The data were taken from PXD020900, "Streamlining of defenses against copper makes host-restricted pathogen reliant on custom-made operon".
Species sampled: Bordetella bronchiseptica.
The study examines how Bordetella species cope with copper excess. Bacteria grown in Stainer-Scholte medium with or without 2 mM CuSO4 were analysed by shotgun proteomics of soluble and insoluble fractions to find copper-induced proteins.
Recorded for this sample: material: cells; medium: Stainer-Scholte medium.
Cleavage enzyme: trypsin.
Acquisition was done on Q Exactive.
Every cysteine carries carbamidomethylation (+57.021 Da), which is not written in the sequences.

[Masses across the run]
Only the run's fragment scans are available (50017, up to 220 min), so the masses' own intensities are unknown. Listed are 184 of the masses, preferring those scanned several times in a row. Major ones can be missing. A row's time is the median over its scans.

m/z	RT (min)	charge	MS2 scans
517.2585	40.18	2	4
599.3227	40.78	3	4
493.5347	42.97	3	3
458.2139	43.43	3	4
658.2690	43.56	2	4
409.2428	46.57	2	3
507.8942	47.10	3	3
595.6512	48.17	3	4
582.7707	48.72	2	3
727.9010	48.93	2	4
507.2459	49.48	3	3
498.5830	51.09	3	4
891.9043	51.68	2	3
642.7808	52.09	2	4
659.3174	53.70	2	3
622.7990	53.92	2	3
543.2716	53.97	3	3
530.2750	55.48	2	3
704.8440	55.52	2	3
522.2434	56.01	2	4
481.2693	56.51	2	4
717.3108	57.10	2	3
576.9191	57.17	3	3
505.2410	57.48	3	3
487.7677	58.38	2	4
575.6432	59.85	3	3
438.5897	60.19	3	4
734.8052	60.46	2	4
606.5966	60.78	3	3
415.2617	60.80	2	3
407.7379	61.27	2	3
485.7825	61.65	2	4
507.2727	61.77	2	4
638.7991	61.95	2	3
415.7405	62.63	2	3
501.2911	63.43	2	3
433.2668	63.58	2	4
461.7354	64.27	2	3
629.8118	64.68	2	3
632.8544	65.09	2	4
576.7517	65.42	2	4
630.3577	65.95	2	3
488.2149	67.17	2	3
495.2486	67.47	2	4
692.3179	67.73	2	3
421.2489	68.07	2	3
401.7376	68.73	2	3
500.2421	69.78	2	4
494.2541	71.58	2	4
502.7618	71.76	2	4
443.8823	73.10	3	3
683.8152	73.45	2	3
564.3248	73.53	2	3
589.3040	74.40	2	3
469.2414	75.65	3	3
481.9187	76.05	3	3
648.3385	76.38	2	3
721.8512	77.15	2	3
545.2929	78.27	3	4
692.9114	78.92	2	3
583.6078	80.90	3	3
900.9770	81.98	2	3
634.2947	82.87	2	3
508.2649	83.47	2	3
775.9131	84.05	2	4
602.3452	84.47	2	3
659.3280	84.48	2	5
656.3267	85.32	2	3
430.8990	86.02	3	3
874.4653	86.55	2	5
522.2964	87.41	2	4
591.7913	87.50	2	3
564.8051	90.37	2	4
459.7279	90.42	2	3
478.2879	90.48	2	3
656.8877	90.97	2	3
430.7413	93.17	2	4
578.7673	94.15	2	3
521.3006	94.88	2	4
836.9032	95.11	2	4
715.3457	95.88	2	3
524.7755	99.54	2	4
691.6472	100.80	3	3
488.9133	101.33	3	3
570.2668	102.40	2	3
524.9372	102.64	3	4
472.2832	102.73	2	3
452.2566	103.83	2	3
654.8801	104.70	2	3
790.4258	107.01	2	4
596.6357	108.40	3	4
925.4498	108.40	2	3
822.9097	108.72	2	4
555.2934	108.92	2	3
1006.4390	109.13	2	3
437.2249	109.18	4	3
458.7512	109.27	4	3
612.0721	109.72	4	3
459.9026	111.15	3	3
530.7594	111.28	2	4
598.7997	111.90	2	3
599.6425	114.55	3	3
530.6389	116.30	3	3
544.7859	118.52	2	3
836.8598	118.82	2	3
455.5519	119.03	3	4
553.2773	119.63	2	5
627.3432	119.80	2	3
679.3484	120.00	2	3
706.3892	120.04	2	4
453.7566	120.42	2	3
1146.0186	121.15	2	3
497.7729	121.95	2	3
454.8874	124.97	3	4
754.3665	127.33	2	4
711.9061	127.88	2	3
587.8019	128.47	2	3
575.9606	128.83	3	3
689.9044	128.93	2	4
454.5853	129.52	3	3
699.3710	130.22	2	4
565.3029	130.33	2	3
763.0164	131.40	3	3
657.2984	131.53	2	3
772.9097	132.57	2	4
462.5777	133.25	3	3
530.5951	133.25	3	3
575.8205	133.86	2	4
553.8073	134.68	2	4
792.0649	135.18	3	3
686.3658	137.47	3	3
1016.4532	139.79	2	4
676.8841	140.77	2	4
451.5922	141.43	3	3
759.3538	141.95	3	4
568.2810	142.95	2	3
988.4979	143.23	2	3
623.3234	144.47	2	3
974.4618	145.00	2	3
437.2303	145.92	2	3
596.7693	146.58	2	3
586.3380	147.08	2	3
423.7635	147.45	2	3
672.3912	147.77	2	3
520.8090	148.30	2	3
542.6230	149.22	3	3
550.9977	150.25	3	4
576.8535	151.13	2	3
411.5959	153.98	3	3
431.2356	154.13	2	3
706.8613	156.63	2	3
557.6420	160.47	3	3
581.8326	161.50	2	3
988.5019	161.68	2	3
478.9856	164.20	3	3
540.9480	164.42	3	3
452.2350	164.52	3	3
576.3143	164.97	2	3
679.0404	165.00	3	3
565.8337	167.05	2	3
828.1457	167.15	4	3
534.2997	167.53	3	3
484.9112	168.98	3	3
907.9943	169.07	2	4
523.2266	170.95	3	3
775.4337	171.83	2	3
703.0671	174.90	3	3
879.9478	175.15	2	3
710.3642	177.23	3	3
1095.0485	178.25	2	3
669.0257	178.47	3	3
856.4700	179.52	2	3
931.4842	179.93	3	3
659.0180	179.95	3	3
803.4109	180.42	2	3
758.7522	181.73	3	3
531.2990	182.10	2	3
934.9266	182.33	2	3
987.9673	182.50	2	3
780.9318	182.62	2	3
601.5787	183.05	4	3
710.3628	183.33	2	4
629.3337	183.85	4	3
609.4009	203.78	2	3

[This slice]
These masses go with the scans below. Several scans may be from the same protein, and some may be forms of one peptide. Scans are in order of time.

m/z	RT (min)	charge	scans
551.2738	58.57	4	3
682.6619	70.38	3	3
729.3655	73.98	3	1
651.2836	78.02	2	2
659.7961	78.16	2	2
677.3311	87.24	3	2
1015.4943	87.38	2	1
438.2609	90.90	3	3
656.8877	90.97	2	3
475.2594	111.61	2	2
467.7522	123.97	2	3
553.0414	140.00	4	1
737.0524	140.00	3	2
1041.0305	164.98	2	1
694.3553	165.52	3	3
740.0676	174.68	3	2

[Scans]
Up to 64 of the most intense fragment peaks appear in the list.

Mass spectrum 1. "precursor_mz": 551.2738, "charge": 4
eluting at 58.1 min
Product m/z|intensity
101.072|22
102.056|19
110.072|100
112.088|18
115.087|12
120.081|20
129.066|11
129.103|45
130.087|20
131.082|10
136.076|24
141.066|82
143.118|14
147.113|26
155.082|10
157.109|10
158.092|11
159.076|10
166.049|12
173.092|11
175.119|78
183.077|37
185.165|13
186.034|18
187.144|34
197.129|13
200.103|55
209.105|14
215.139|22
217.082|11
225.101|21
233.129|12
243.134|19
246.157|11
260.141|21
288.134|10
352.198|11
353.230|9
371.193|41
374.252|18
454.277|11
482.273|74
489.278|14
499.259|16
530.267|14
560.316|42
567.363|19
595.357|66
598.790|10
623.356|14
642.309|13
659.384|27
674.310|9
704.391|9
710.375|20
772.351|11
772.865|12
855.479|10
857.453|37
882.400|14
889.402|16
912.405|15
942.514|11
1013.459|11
Candidates, best first:
1) RPVEIPYSHASM[Oxidation]QTEERR	probable
Marked peaks: 110.07 [imm. H]; 175.12 [y1]; 482.27 [b4]; 595.36 [b5]; 136.08 [imm. Y]; 101.07 [imm. Q]; 567.36 [a5]; 102.06 [imm. E]; 112.09 [imm. R-NH3]; 642.31 [y11-CH4SO(2+)]; 233.13 [b4-NH3(2+)]; 454.28 [a4]; 942.51 [b8]; 158.09 [y1-NH3]; 855.48 [b7]; 157.11 [y1-H2O]; 674.31 [y11(2+)]; 353.23 [b3]
Likely also present: TLHAESDQLVADKAR (3+, m/z 551.96): 215.14 [b2]; 246.16 [y2]; 352.20 [b3]; 374.25 [y3]; 489.28 [y4]; 560.32 [y5]; 659.38 [y6]; 882.40 [b8]

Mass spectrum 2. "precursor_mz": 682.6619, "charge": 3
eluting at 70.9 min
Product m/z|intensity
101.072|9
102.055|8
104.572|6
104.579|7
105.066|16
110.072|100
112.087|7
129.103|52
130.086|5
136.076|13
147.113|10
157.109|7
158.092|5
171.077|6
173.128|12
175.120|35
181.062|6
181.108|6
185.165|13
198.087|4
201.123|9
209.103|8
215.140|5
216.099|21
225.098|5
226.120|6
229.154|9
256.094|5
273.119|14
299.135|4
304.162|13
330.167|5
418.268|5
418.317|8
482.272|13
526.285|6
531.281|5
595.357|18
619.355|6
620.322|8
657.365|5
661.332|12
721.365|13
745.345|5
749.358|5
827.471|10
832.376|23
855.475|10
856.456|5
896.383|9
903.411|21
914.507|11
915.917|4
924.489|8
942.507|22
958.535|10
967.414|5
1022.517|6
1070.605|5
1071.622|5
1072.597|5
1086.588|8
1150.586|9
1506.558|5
Against scan 1, the neutral mass is about 156.10 Da lighter. The peaks in common include that scan's b4, b5, b7, b8 and y1.
Candidates, best first:
1) RPVEIPYSHASM[Oxidation]QTEER	confident
Marked peaks: 110.07 [imm. H]; 175.12 [y1]; 832.38 [y7-CH4SO]; 942.51 [b8]; 595.36 [b5]; 482.27 [b4]; 304.16 [y2]; 136.08 [imm. Y]; 661.33 [prec-CH4SO(3+)]; 914.51 [a8]; 855.48 [b7]; 101.07 [imm. Q]; 896.38 [y7]; 102.06 [imm. E]; 924.49 [b8-H2O]; 112.09 [imm. R-NH3]; 157.11 [y1-H2O]; 531.28 [b9-H2O(2+)]; 158.09 [y1-NH3]; 967.41 [y8]; 745.35 [y6-CH4SO]

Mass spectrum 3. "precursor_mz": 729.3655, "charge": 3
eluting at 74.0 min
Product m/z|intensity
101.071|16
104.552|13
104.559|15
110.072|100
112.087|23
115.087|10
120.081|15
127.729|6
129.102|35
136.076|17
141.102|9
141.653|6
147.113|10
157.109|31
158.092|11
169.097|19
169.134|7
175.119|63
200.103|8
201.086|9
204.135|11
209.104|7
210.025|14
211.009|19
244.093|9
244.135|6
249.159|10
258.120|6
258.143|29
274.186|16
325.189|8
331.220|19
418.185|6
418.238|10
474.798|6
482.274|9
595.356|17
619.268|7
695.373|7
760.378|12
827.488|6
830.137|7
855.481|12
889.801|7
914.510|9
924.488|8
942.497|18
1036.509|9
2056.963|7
Relative to scan 1, this peptide measures about 15.99 Da lighter. Recurring here: that scan's b4, b5, b7, b8 and y1.
Candidates, best first:
1) RPVEIPYSHASMQTEERR	probable
Marked peaks: 110.07 [imm. H]; 175.12 [y1]; 157.11 [y1-H2O]; 112.09 [imm. R-NH3]; 331.22 [y2]; 942.50 [b8]; 595.36 [b5]; 136.08 [imm. Y]; 101.07 [imm. Q]; 855.48 [b7]; 158.09 [y1-NH3]; 482.27 [b4]; 914.51 [a8]; 924.49 [b8-H2O]

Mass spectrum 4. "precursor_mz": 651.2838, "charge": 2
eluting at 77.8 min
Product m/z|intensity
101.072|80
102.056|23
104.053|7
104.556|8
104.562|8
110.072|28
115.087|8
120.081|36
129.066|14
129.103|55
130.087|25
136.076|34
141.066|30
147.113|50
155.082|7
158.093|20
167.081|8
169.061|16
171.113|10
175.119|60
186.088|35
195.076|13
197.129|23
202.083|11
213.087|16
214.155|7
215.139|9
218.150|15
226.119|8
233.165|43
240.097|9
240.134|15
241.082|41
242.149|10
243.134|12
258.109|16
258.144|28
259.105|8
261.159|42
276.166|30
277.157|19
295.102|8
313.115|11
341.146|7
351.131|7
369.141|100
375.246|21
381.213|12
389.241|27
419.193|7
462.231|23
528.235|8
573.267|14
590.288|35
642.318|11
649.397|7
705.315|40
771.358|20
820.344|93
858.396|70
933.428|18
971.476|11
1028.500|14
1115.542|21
Candidates, best first:
1) [Gln->pyro-Glu]-QEQIDDQGETR	confident
Marked peaks: 369.14 [b3]; 820.34 [y7]; 101.07 [imm. Q]; 175.12 [y1]; 241.08 [b2]; 705.32 [y6]; 590.29 [y5]; 276.17 [y2]; 102.06 [imm. E]; 462.23 [y4]; 158.09 [y1-NH3]; 933.43 [y8]; 213.09 [a2]; 573.27 [y5-NH3]; 351.13 [b3-H2O]; 341.15 [a3]

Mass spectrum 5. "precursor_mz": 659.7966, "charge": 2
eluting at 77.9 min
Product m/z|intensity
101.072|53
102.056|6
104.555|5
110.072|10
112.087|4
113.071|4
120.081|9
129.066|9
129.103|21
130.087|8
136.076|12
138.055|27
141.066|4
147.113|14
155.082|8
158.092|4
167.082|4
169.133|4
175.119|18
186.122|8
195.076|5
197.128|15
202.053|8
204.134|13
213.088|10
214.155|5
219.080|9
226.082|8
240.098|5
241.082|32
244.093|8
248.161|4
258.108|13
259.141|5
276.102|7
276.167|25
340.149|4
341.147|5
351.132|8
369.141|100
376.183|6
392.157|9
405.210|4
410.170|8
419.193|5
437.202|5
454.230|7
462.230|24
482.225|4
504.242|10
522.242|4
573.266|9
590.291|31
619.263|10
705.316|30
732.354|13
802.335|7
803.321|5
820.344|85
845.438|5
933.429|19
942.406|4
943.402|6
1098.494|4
Relative to scan 4, the neutral mass is about 17.03 Da heavier. The peaks in common include that scan's y1, y2, y4, y5, y6, y7 and y8. Moved by the same mass: scan 4's b2 to 258.11.
Candidates, best first:
1) QEQIDDQGETR	confident
Marked peaks: 369.14 [b3-NH3]; 820.34 [y7]; 101.07 [a1]; 241.08 [b2-NH3]; 590.29 [y5]; 705.32 [y6]; 276.17 [y2]; 462.23 [y4]; 933.43 [y8]; 175.12 [y1]; 258.11 [b2]; 573.27 [y5-NH3]; 244.09 [internal-DQ]; 802.34 [y7-H2O]; 102.06 [imm. E]; 803.32 [y7-NH3]; 259.14 [y2-NH3]; 240.10 [b2-H2O]; 522.24 [y9-H2O(2+)]; 405.21 [y3]; 158.09 [y1-NH3]; 112.09 [imm. R-NH3]; 482.23 [b4-NH3]

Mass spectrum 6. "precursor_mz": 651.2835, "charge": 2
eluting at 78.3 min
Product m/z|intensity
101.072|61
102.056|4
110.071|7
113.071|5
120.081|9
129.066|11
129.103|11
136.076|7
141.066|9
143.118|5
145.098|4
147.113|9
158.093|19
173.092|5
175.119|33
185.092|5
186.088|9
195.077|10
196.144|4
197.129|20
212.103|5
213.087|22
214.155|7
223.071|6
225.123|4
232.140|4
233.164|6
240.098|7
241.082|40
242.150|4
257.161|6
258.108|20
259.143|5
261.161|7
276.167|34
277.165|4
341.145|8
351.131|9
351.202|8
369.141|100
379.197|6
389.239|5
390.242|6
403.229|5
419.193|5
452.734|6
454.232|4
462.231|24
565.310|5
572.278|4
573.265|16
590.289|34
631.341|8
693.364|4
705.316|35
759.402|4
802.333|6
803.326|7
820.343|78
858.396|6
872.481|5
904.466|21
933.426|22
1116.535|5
The same precursor as scan 4. Shared peaks include scan 4's b3, y1, y2, y4, y5, y6, y7 and y8.
Candidates, best first:
1) [Gln->pyro-Glu]-QEQIDDQGETR	confident
Marked peaks: 369.14 [b3]; 820.34 [y7]; 101.07 [imm. Q]; 241.08 [b2]; 705.32 [y6]; 590.29 [y5]; 276.17 [y2]; 175.12 [y1]; 462.23 [y4]; 213.09 [a2]; 933.43 [y8]; 258.11 [internal-EQ]; 158.09 [y1-NH3]; 573.27 [y5-NH3]; 186.09 [internal-QG]; 351.13 [b3-H2O]; 341.15 [a3]; 214.16 [internal-QI-CO]; 240.10 [internal-EQ-H2O]; 802.33 [y7-H2O]; 223.07 [b2-H2O]; 259.14 [y2-NH3]; 102.06 [imm. E]; 572.28 [y5-H2O]; 242.15 [internal-QI]

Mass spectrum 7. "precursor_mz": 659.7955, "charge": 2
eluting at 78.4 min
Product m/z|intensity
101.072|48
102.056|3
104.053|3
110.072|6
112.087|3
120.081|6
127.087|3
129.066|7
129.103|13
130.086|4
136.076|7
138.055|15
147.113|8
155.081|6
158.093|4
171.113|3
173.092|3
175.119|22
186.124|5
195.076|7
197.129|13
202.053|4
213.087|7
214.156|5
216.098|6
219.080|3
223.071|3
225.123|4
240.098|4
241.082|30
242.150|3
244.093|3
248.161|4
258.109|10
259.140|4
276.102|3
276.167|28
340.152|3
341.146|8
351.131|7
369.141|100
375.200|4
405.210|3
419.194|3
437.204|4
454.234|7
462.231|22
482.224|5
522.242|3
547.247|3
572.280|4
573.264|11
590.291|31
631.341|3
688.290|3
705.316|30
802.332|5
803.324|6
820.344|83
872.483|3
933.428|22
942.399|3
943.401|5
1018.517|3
The same precursor as scan 5. The peaks in common include scan 5's y1, y2, y3, y4, y5, y6, y7 and y8.
Candidates, best first:
1) QEQIDDQGETR	confident
Marked peaks: 369.14 [b3-NH3]; 820.34 [y7]; 101.07 [a1]; 590.29 [y5]; 241.08 [b2-NH3]; 705.32 [y6]; 276.17 [y2]; 462.23 [y4]; 933.43 [y8]; 175.12 [y1]; 573.26 [y5-NH3]; 258.11 [b2]; 803.32 [y7-NH3]; 216.10 [internal-DQ-CO]; 802.33 [y7-H2O]; 214.16 [internal-QI-CO]; 482.22 [b4-NH3]; 572.28 [y5-H2O]; 158.09 [y1-NH3]; 240.10 [b2-H2O]; 259.14 [y2-NH3]; 112.09 [imm. R-NH3]; 522.24 [y9-H2O(2+)]; 405.21 [y3]; 102.06 [imm. E]; 242.15 [internal-QI]; 244.09 [internal-DQ]; 688.29 [y6-NH3]

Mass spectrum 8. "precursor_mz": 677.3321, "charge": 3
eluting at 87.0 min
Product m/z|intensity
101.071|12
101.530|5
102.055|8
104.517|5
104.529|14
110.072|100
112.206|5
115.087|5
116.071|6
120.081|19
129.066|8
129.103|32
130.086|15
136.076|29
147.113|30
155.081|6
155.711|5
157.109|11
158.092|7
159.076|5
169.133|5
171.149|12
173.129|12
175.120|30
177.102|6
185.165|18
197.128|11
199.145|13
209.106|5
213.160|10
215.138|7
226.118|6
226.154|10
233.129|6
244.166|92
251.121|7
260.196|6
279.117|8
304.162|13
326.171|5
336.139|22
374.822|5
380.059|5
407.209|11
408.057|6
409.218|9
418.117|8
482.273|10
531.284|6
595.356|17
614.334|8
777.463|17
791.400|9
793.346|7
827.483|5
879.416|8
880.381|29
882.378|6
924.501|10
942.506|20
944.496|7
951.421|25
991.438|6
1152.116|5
Compared with scan 2, this peptide measures about 15.99 Da lighter. Shared peaks include that scan's b4, b5, b8, y1 and y2. Moved by the same mass: scan 2's y7 to 880.38, y8 to 951.42.
Candidates, best first:
1) RPVEIPYSHASMQTEER	confident
Marked peaks: 110.07 [imm. H]; 175.12 [y1]; 880.38 [y7]; 136.08 [imm. Y]; 951.42 [y8]; 942.51 [b8]; 595.36 [b5]; 304.16 [y2]; 101.07 [imm. Q]; 157.11 [y1-H2O]; 924.50 [b8-H2O]; 482.27 [b4]; 102.06 [imm. E]; 158.09 [y1-NH3]; 793.35 [y6]; 233.13 [b4-NH3(2+)]; 531.28 [b9-H2O(2+)]; 326.17 [internal-PVE]

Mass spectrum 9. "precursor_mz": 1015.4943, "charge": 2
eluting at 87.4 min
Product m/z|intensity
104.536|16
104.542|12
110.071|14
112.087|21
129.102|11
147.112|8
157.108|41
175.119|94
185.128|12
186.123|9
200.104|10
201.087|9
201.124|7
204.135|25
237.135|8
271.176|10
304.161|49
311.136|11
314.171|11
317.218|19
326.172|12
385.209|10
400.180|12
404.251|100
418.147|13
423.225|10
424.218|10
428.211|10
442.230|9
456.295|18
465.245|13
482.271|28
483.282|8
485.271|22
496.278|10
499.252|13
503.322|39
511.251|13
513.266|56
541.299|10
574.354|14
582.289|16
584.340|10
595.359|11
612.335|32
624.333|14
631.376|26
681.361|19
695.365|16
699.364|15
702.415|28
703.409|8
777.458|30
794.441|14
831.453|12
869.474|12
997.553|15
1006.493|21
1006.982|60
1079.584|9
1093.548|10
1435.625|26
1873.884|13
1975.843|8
Same neutral mass as scan 8, in a different charge state and at about the same time. Recurring here: that scan's b4, b5, y1 and y2.
Candidates, best first:
1) RPVEIPYSHASMQTEER	probable
Marked peaks: 175.12 [y1]; 1006.98 [prec-NH3(2+)]; 304.16 [y2]; 157.11 [y1-H2O]; 482.27 [b4]; 1435.63 [y12]; 1006.49 [prec-H2O(2+)]; 112.09 [imm. R-NH3]; 110.07 [imm. H]; 1873.88 [y16]; 465.25 [b4-NH3]; 326.17 [internal-PVE]; 595.36 [b5]; 1079.58 [b9]; 237.14 [b2-NH3]

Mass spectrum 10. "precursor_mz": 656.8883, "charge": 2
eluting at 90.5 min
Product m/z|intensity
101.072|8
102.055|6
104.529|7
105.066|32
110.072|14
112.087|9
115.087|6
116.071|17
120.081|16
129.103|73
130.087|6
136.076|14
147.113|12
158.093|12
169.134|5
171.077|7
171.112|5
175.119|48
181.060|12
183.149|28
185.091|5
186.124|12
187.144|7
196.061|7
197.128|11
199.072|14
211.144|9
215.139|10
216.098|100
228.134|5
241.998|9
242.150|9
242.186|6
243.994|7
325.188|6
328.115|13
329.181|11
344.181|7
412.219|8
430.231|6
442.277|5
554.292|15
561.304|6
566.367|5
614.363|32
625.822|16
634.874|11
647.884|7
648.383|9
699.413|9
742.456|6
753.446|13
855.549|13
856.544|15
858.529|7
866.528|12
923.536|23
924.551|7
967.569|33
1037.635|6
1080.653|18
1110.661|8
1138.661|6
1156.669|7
Candidates, best first:
1) SQITIRPLAGTR	probable
Marked peaks: 216.10 [b2]; 175.12 [y1]; 967.57 [y9-NH3]; 614.36 [y6]; 1080.65 [y10-NH3]; 199.07 [b2-NH3]; 753.45 [y7-NH3]; 866.53 [y8-NH3]; 158.09 [y1-NH3]; 329.18 [b3]; 648.38 [prec-NH3(2+)]; 699.41 [b6]; 242.15 [internal-LAG]; 112.09 [imm. R-NH3]; 412.22 [b4-H2O]; 101.07 [imm. Q]; 1110.66 [a11]; 647.88 [prec-H2O(2+)]; 1138.66 [b11]; 430.23 [b4]; 442.28 [y8(2+)]

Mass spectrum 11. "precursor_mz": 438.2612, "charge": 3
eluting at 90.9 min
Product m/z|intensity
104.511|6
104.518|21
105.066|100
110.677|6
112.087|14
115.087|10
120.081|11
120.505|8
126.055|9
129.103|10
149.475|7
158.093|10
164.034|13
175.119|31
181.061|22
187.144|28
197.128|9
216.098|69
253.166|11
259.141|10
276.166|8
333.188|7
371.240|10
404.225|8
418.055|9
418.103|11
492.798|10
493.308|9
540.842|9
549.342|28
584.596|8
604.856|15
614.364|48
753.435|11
The same neutral mass as scan 10, in a different charge state and at about the same time. The peaks in common include that scan's b2, y1 and y6.
Candidates, best first:
1) SQITIRPLAGTR	confident
Marked peaks: 216.10 [b2]; 614.36 [y6]; 175.12 [y1]; 549.34 [y10(2+)]; 604.86 [y11-NH3(2+)]; 112.09 [imm. R-NH3]; 753.44 [y7-NH3]; 259.14 [y2-NH3]; 492.80 [y9(2+)]; 158.09 [y1-NH3]; 371.24 [internal-TIR]; 404.23 [y4]; 276.17 [y2]; 333.19 [y3]

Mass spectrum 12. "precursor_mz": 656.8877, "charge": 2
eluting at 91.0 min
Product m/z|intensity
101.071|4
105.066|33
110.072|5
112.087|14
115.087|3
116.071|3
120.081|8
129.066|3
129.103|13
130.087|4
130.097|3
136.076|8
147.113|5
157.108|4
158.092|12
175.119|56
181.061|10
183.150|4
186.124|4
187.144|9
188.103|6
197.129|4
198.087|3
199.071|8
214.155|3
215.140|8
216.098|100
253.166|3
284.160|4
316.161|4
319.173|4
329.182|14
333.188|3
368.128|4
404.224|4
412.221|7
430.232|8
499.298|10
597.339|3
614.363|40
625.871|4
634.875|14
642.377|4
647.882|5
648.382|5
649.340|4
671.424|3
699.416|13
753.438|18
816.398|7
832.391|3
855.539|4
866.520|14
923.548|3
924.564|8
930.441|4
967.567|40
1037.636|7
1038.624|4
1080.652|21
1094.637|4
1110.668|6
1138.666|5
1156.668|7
Same neutral mass as scan 11, in a different charge state and at about the same time. Shared peaks include that scan's b2, y1, y3, y4 and y6.
Candidates, best first:
1) SQITIRPLAGTR	confident
Marked peaks: 216.10 [b2]; 175.12 [y1]; 967.57 [y9-NH3]; 614.36 [y6]; 1080.65 [y10-NH3]; 753.44 [y7-NH3]; 112.09 [imm. R-NH3]; 866.52 [y8-NH3]; 329.18 [b3]; 699.42 [b6]; 158.09 [y1-NH3]; 499.30 [y5-H2O]; 187.14 [internal-IT-CO]; 430.23 [b4]; 215.14 [internal-IT]; 199.07 [b2-NH3]; 412.22 [b4-H2O]; 1110.67 [a11]; 188.10 [a2]; 648.38 [prec-NH3(2+)]; 1138.67 [b11]; 647.88 [prec-H2O(2+)]; 316.16 [y3-NH3]; 404.22 [y4]; 197.13 [internal-IT-H2O]; 157.11 [y1-H2O]; 101.07 [imm. Q]; 333.19 [y3]; 597.34 [y6-NH3]; 671.42 [a6]; 129.07 [internal-AG]; 198.09 [b2-H2O]

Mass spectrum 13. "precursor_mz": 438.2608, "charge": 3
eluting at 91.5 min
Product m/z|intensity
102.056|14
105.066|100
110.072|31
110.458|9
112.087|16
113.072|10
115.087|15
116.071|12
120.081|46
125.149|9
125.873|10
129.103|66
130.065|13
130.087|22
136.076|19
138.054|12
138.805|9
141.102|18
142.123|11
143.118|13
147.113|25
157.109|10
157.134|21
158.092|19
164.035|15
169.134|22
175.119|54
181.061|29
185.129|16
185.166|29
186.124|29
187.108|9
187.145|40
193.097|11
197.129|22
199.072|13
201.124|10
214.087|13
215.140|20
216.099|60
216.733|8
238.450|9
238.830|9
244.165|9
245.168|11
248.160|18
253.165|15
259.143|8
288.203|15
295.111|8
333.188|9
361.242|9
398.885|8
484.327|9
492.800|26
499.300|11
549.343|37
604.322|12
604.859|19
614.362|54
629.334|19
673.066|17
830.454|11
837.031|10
Same neutral mass as scan 12, in a different charge state and at about the same time. Shared peaks include that scan's b2, y1, y3 and y6.
Candidates, best first:
1) SQITIRPLAGTR	probable
Marked peaks: 216.10 [b2]; 175.12 [y1]; 614.36 [y6]; 549.34 [y10(2+)]; 492.80 [y9(2+)]; 158.09 [y1-NH3]; 604.86 [y11-NH3(2+)]; 112.09 [imm. R-NH3]; 199.07 [b2-NH3]; 499.30 [y5-H2O]; 157.11 [y1-H2O]; 484.33 [internal-ITIR]; 333.19 [y3]; 259.14 [y2-NH3]

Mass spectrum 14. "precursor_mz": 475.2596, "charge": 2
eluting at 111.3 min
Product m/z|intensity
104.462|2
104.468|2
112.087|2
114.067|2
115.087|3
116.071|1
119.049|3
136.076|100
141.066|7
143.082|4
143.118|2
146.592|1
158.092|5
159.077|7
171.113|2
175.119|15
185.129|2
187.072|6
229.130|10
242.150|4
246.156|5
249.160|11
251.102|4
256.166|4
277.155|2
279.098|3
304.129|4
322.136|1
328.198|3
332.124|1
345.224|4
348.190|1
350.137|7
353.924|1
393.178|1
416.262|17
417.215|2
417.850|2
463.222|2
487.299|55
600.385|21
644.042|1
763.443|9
Candidates, best first:
1) ADYLAAVAR	confident
Marked peaks: 136.08 [imm. Y]; 487.30 [y5]; 600.39 [y6]; 416.26 [y4]; 175.12 [y1]; 249.16 [internal-YL-CO]; 229.13 [y2-NH3]; 763.44 [y7]; 350.14 [b3]; 159.08 [a2]; 187.07 [b2]; 246.16 [y2]; 158.09 [y1-NH3]; 345.22 [y3]; 251.10 [internal-DY-CO]; 242.15 [internal-AAV]; 143.08 [internal-AA]; 256.17 [internal-LAA]; 115.09 [internal-AA-CO]; 279.10 [internal-DY]; 328.20 [y3-NH3]; 185.13 [internal-LA]; 143.12 [internal-AV-CO]; 277.16 [internal-YL]; 171.11 [internal-AV]; 112.09 [imm. R-NH3]; 463.22 [b4]; 348.19 [internal-YLA]; 322.14 [a3]; 332.12 [b3-H2O]

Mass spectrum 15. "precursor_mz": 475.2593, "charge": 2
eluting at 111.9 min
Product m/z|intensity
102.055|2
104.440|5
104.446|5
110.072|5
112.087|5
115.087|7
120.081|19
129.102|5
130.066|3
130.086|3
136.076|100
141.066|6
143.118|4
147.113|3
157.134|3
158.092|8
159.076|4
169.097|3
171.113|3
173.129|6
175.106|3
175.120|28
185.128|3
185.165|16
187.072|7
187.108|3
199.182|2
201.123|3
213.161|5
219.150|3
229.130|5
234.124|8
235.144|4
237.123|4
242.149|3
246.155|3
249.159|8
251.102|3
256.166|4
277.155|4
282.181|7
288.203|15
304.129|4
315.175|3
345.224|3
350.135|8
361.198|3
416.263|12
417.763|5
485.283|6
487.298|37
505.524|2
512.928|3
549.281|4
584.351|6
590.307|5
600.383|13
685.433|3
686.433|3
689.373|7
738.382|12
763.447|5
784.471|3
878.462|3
The same precursor as scan 14. Shared peaks include that scan's b3, y1, y2, y3, y4, y5, y6 and y7.
Candidates, best first:
1) ADYLAAVAR	confident
Marked peaks: 136.08 [imm. Y]; 487.30 [y5]; 175.12 [y1]; 600.38 [y6]; 416.26 [y4]; 350.14 [b3]; 158.09 [y1-NH3]; 249.16 [internal-YL-CO]; 187.07 [b2]; 763.45 [y7]; 229.13 [y2-NH3]; 112.09 [imm. R-NH3]; 256.17 [internal-LAA]; 143.12 [internal-AV-CO]; 159.08 [a2]; 277.16 [internal-YL]; 171.11 [internal-AV]; 345.22 [y3]; 157.13 [internal-LA-CO]; 242.15 [internal-AAV]; 246.16 [y2]; 878.46 [y8]; 185.13 [internal-LA]

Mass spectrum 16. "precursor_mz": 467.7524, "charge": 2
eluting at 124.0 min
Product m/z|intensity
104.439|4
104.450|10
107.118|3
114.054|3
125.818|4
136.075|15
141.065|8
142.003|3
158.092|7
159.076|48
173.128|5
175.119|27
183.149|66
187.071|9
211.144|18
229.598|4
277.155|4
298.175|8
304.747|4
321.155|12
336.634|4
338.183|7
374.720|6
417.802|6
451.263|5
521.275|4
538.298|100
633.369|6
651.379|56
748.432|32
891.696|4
Candidates, best first:
1) DAPLSLYR	confident
Marked peaks: 538.30 [y4]; 183.15 [internal-PL-CO]; 651.38 [y5]; 159.08 [a2]; 748.43 [y6]; 175.12 [y1]; 211.14 [internal-PL]; 136.08 [imm. Y]; 321.16 [y2-NH3]; 187.07 [b2]; 298.18 [internal-PLS]; 158.09 [y1-NH3]; 338.18 [y2]; 374.72 [y6(2+)]; 633.37 [y5-H2O]; 451.26 [y3]; 277.16 [internal-LY]; 521.28 [y4-NH3]

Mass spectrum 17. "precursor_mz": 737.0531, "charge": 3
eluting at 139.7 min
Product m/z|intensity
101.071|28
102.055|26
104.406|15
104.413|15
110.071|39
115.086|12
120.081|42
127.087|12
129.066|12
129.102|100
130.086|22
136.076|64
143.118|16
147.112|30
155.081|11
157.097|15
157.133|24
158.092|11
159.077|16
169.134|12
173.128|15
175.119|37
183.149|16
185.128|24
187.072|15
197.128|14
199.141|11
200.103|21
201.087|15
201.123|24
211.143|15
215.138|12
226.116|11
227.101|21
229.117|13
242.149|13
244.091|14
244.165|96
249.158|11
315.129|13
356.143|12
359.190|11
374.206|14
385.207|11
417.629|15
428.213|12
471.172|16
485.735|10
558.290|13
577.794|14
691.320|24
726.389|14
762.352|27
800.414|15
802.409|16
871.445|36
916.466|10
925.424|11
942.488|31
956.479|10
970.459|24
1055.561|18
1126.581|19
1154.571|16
Candidates, best first:
1) KRGGTPEEDLALAAELQADPK	confident
Marked peaks: 129.10 [y1-H2O]; 244.17 [y2]; 871.45 [y8]; 942.49 [y9]; 147.11 [y1]; 101.07 [imm. Q]; 102.06 [imm. E]; 970.46 [b9]; 130.09 [y1-NH3]; 1126.58 [a11]; 1055.56 [y10]; 471.17 [internal-PEED]; 1154.57 [b11]; 800.41 [y7]; 577.79 [b11(2+)]; 726.39 [b7]; 558.29 [y5]; 315.13 [internal-QAD]; 356.14 [internal-PEE]; 428.21 [b8(2+)]; 385.21 [internal-LAAE]; 359.19 [y3]; 485.74 [b9(2+)]

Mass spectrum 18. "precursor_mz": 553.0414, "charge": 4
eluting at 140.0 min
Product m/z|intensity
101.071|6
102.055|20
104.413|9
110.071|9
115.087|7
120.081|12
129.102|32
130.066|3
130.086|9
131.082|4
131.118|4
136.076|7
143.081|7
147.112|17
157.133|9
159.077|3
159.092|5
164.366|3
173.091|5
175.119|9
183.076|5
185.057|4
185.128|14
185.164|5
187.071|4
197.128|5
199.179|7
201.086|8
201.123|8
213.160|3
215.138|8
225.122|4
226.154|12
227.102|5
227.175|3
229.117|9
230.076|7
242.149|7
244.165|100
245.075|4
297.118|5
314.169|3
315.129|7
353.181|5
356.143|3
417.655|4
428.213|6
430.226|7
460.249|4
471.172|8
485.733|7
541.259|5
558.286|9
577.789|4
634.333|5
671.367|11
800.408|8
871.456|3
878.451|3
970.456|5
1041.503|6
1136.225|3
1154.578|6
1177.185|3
Same neutral mass as scan 17, in a different charge state and at about the same time. The peaks in common include that scan's b9(2+), b11, b11(2+), y1, y2, y5, y7 and y8.
Candidates, best first:
1) KRGGTPEEDLALAAELQADPK	confident
Marked peaks: 244.17 [y2]; 129.10 [y1-H2O]; 102.06 [imm. E]; 147.11 [y1]; 226.15 [y2-H2O]; 671.37 [y6]; 558.29 [y5]; 130.09 [y1-NH3]; 800.41 [y7]; 471.17 [internal-PEED]; 315.13 [internal-QAD]; 485.73 [b9(2+)]; 430.23 [y4]; 1154.58 [b11]; 428.21 [b8(2+)]; 101.07 [imm. Q]; 634.33 [b12(2+)]; 970.46 [b9]; 541.26 [y5-NH3]; 577.79 [b11(2+)]; 871.46 [y8]; 356.14 [internal-PEE]; 314.17 [internal-AEL]

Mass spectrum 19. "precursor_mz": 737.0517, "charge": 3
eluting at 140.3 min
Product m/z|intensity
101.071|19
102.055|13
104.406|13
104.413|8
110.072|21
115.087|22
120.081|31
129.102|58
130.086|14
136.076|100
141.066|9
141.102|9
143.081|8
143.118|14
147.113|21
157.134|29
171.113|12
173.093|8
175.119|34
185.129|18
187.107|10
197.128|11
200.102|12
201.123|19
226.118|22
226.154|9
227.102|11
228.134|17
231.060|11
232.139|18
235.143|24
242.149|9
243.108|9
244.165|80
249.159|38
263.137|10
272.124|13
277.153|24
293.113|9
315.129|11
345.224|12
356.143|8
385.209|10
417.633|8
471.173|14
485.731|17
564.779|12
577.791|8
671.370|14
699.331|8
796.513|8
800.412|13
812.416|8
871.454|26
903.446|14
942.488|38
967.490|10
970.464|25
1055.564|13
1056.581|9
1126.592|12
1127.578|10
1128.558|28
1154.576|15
Same neutral mass as scan 18, at another charge and at about the same time. The peaks in common include that scan's b9(2+), b11, b11(2+), y1, y2, y6, y7 and y8.
Candidates, best first:
1) KRGGTPEEDLALAAELQADPK	probable
Marked peaks: 244.17 [y2]; 129.10 [y1-H2O]; 942.49 [y9]; 871.45 [y8]; 970.46 [b9]; 147.11 [y1]; 101.07 [imm. Q]; 485.73 [b9(2+)]; 1154.58 [b11]; 671.37 [y6]; 130.09 [y1-NH3]; 471.17 [internal-PEED]; 272.12 [internal-AAE]; 800.41 [y7]; 102.06 [imm. E]; 1055.56 [y10]; 315.13 [internal-QAD]; 385.21 [internal-LAAE]; 226.15 [y2-H2O]; 356.14 [internal-PEE]; 577.79 [b11(2+)]

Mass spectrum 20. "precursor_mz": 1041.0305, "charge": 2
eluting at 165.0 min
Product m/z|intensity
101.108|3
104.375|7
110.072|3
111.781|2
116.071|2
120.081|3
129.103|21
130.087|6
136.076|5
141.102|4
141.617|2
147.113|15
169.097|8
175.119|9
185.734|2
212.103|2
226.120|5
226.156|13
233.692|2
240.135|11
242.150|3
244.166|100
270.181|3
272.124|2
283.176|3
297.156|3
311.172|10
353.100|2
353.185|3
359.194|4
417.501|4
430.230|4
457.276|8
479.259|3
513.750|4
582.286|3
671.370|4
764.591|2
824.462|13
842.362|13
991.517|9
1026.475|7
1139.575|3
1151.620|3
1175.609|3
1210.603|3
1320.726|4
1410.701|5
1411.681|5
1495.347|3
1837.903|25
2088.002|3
Relative to scan 19, this peptide measures about 128.09 Da lighter. The peaks in common include that scan's y1, y2 and y6. Moved by the same mass, divided by the ion's charge: that scan's b9 to 842.36 (b8 here), b11 to 1026.48 (b10 here), b11(2+) to 513.75 (b10(2+) here).
Candidates, best first:
1) RGGTPEEDLALAAELQADPK	probable
Marked peaks: 244.17 [y2]; 1837.90 [b18]; 129.10 [y1-H2O]; 147.11 [y1]; 842.36 [b8]; 226.16 [y2-H2O]; 1026.48 [b10]; 130.09 [y1-NH3]; 1410.70 [b14]; 513.75 [b10(2+)]; 359.19 [y3]; 430.23 [y4]; 671.37 [y6]; 242.15 [internal-LQ]; 1210.60 [b12]; 101.11 [imm. K]; 1139.58 [b11]; 272.12 [internal-AAE]

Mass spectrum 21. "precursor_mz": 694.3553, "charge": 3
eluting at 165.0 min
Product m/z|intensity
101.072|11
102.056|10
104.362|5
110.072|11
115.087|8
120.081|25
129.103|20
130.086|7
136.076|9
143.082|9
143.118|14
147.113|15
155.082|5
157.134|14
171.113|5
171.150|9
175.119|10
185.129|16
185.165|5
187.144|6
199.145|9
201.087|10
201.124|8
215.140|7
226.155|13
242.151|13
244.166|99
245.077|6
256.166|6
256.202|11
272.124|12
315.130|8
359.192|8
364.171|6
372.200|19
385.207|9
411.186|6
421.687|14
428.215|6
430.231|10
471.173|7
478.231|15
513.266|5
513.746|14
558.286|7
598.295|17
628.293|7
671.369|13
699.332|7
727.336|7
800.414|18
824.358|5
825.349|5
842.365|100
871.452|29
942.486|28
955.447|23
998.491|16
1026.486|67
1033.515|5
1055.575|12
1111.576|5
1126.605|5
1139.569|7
Same neutral mass as scan 20, in a different charge state and at about the same time. The peaks in common include that scan's b10, b10(2+), b11, y1, y2, y3, y4 and y6.
Candidates, best first:
1) RGGTPEEDLALAAELQADPK	confident
Marked peaks: 842.37 [b8]; 244.17 [y2]; 1026.49 [b10]; 871.45 [y8]; 942.49 [y9]; 955.45 [b9]; 129.10 [y1-H2O]; 372.20 [b4]; 800.41 [y7]; 598.30 [b6]; 185.13 [internal-LA]; 998.49 [a10]; 147.11 [y1]; 478.23 [b9(2+)]; 513.75 [b10(2+)]; 157.13 [internal-LA-CO]; 421.69 [b8(2+)]; 671.37 [y6]; 226.16 [y2-H2O]; 242.15 [internal-LQ]; 1055.58 [y10]; 272.12 [internal-AAE]; 101.07 [imm. Q]; 430.23 [y4]; 102.06 [imm. E]; 201.09 [internal-AE]; 385.21 [internal-LAAE]; 143.08 [internal-AA]; 115.09 [internal-AA-CO]; 315.13 [internal-QAD]; 359.19 [y3]; 727.34 [b7]; 558.29 [y5]; 130.09 [y1-NH3]; 471.17 [internal-PEED]; 1139.57 [b11]; 428.22 [internal-LQAD]; 256.17 [internal-ALA]; 364.17 [b7(2+)]; 245.08 [internal-ED]; 824.36 [b8-H2O]; 1111.58 [a11]; 1126.61 [y11]

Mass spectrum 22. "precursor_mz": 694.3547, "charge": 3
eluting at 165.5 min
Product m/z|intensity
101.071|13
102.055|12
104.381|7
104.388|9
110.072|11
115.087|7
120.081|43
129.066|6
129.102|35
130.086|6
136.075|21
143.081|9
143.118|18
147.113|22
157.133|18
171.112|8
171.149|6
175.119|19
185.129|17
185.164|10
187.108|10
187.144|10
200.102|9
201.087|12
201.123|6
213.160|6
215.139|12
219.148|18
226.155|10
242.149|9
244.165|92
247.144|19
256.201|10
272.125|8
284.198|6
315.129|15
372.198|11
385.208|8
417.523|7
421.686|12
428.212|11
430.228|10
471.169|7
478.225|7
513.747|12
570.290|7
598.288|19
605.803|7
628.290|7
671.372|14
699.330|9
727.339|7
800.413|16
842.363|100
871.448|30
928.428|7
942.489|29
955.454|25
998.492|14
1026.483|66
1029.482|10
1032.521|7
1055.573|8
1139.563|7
The same precursor as scan 21. Shared peaks include scan 21's y1, y2, y4, y6, y7, y8, y9 and y10.
Candidates, best first:
1) RGGTPEEDLALAAELQADPK	confident
Marked peaks: 842.36 [b8]; 244.17 [y2]; 1026.48 [b10]; 129.10 [y1-H2O]; 871.45 [y8]; 942.49 [y9]; 955.45 [b9]; 147.11 [y1]; 598.29 [b6]; 157.13 [internal-LA-CO]; 185.13 [internal-LA]; 800.41 [y7]; 315.13 [internal-QAD]; 998.49 [a10]; 671.37 [y6]; 101.07 [imm. Q]; 421.69 [b8(2+)]; 102.06 [imm. E]; 513.75 [b10(2+)]; 201.09 [internal-AE]; 428.21 [internal-LQAD]; 372.20 [b4]; 226.16 [y2-H2O]; 430.23 [y4]; 143.08 [internal-AA]; 242.15 [internal-LQ]; 200.10 [internal-QA]; 1055.57 [y10]; 272.13 [internal-AAE]; 385.21 [internal-LAAE]; 1139.56 [b11]; 727.34 [b7]; 478.23 [b9(2+)]; 570.29 [b11(2+)]; 605.80 [b12(2+)]; 115.09 [internal-AA-CO]; 471.17 [internal-PEED]; 130.09 [y1-NH3]

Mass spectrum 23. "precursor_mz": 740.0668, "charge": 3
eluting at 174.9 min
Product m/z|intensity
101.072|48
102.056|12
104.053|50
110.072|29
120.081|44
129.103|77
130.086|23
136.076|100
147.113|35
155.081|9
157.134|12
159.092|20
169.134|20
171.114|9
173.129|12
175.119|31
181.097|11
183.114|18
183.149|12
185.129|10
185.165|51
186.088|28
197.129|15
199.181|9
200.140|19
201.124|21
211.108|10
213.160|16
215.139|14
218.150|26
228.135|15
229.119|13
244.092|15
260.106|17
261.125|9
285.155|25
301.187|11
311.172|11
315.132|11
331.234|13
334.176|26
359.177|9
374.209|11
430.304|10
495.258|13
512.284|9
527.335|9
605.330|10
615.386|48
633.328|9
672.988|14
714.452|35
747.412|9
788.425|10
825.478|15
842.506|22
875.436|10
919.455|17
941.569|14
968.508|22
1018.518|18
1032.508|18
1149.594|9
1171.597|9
Candidates, best first:
1) AKEYIAAGDVMQVQVGQVIAK	confident
Marked peaks: 136.08 [imm. Y]; 129.10 [y1-H2O]; 185.17 [internal-VI-CO]; 104.05 [imm. M]; 101.07 [imm. Q]; 615.39 [y6]; 147.11 [y1]; 714.45 [y7]; 186.09 [internal-GQ]; 218.15 [y2]; 285.16 [internal-QVG]; 130.09 [y1-NH3]; 842.51 [y8]; 201.12 [y2-NH3]; 200.14 [b2]; 183.11 [b2-NH3]; 1018.52 [b10]; 260.11 [internal-MQ]; 919.46 [b9]; 213.16 [internal-VI]; 244.09 [internal-AGD]; 825.48 [y8-NH3]; 228.14 [internal-QV]; 941.57 [y9]; 331.23 [y3]; 102.06 [imm. E]; 157.13 [internal-IA-CO]; 315.13 [internal-AAGD]; 301.19 [a3]; 311.17 [b3-H2O]; 374.21 [b7(2+)]; 185.13 [internal-IA]; 605.33 [b5]; 430.30 [y4]; 359.18 [internal-VMQ]; 747.41 [b7]

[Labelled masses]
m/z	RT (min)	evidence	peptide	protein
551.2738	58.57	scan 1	RPVEIPYSHASM[Oxidation]QTEERR	trpE
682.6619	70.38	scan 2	RPVEIPYSHASM[Oxidation]QTEER	trpE
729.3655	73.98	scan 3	RPVEIPYSHASMQTEERR	trpE
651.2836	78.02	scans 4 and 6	[Gln->pyro-Glu]-QEQIDDQGETR	trpE
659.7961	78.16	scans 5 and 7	QEQIDDQGETR	trpE
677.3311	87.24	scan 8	RPVEIPYSHASMQTEER	trpE
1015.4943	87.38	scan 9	RPVEIPYSHASMQTEER	trpE
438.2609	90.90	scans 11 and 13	SQITIRPLAGTR	trpE
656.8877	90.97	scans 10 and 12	SQITIRPLAGTR	trpE
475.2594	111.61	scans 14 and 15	ADYLAAVAR	trpE
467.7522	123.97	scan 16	DAPLSLYR	trpE
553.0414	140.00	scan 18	KRGGTPEEDLALAAELQADPK	trpE
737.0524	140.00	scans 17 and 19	KRGGTPEEDLALAAELQADPK	trpE
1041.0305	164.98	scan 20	RGGTPEEDLALAAELQADPK	trpE
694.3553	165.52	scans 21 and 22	RGGTPEEDLALAAELQADPK	trpE
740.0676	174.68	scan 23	AKEYIAAGDVMQVQVGQVIAK	trpE

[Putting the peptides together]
- Scans 1, 2, 3, 4, 5, 6, 7, 8, 9, 10, 11, 12, 13, 14, 15, 16, 17, 18, 19, 20, 21, 22 and 23: 9 peptides of Anthranilate synthase component 1 (trpE, A0A0R4J6A4). These scans cover residues 205-222, 227-256, 260-267 and 299-342 of its 506 residues.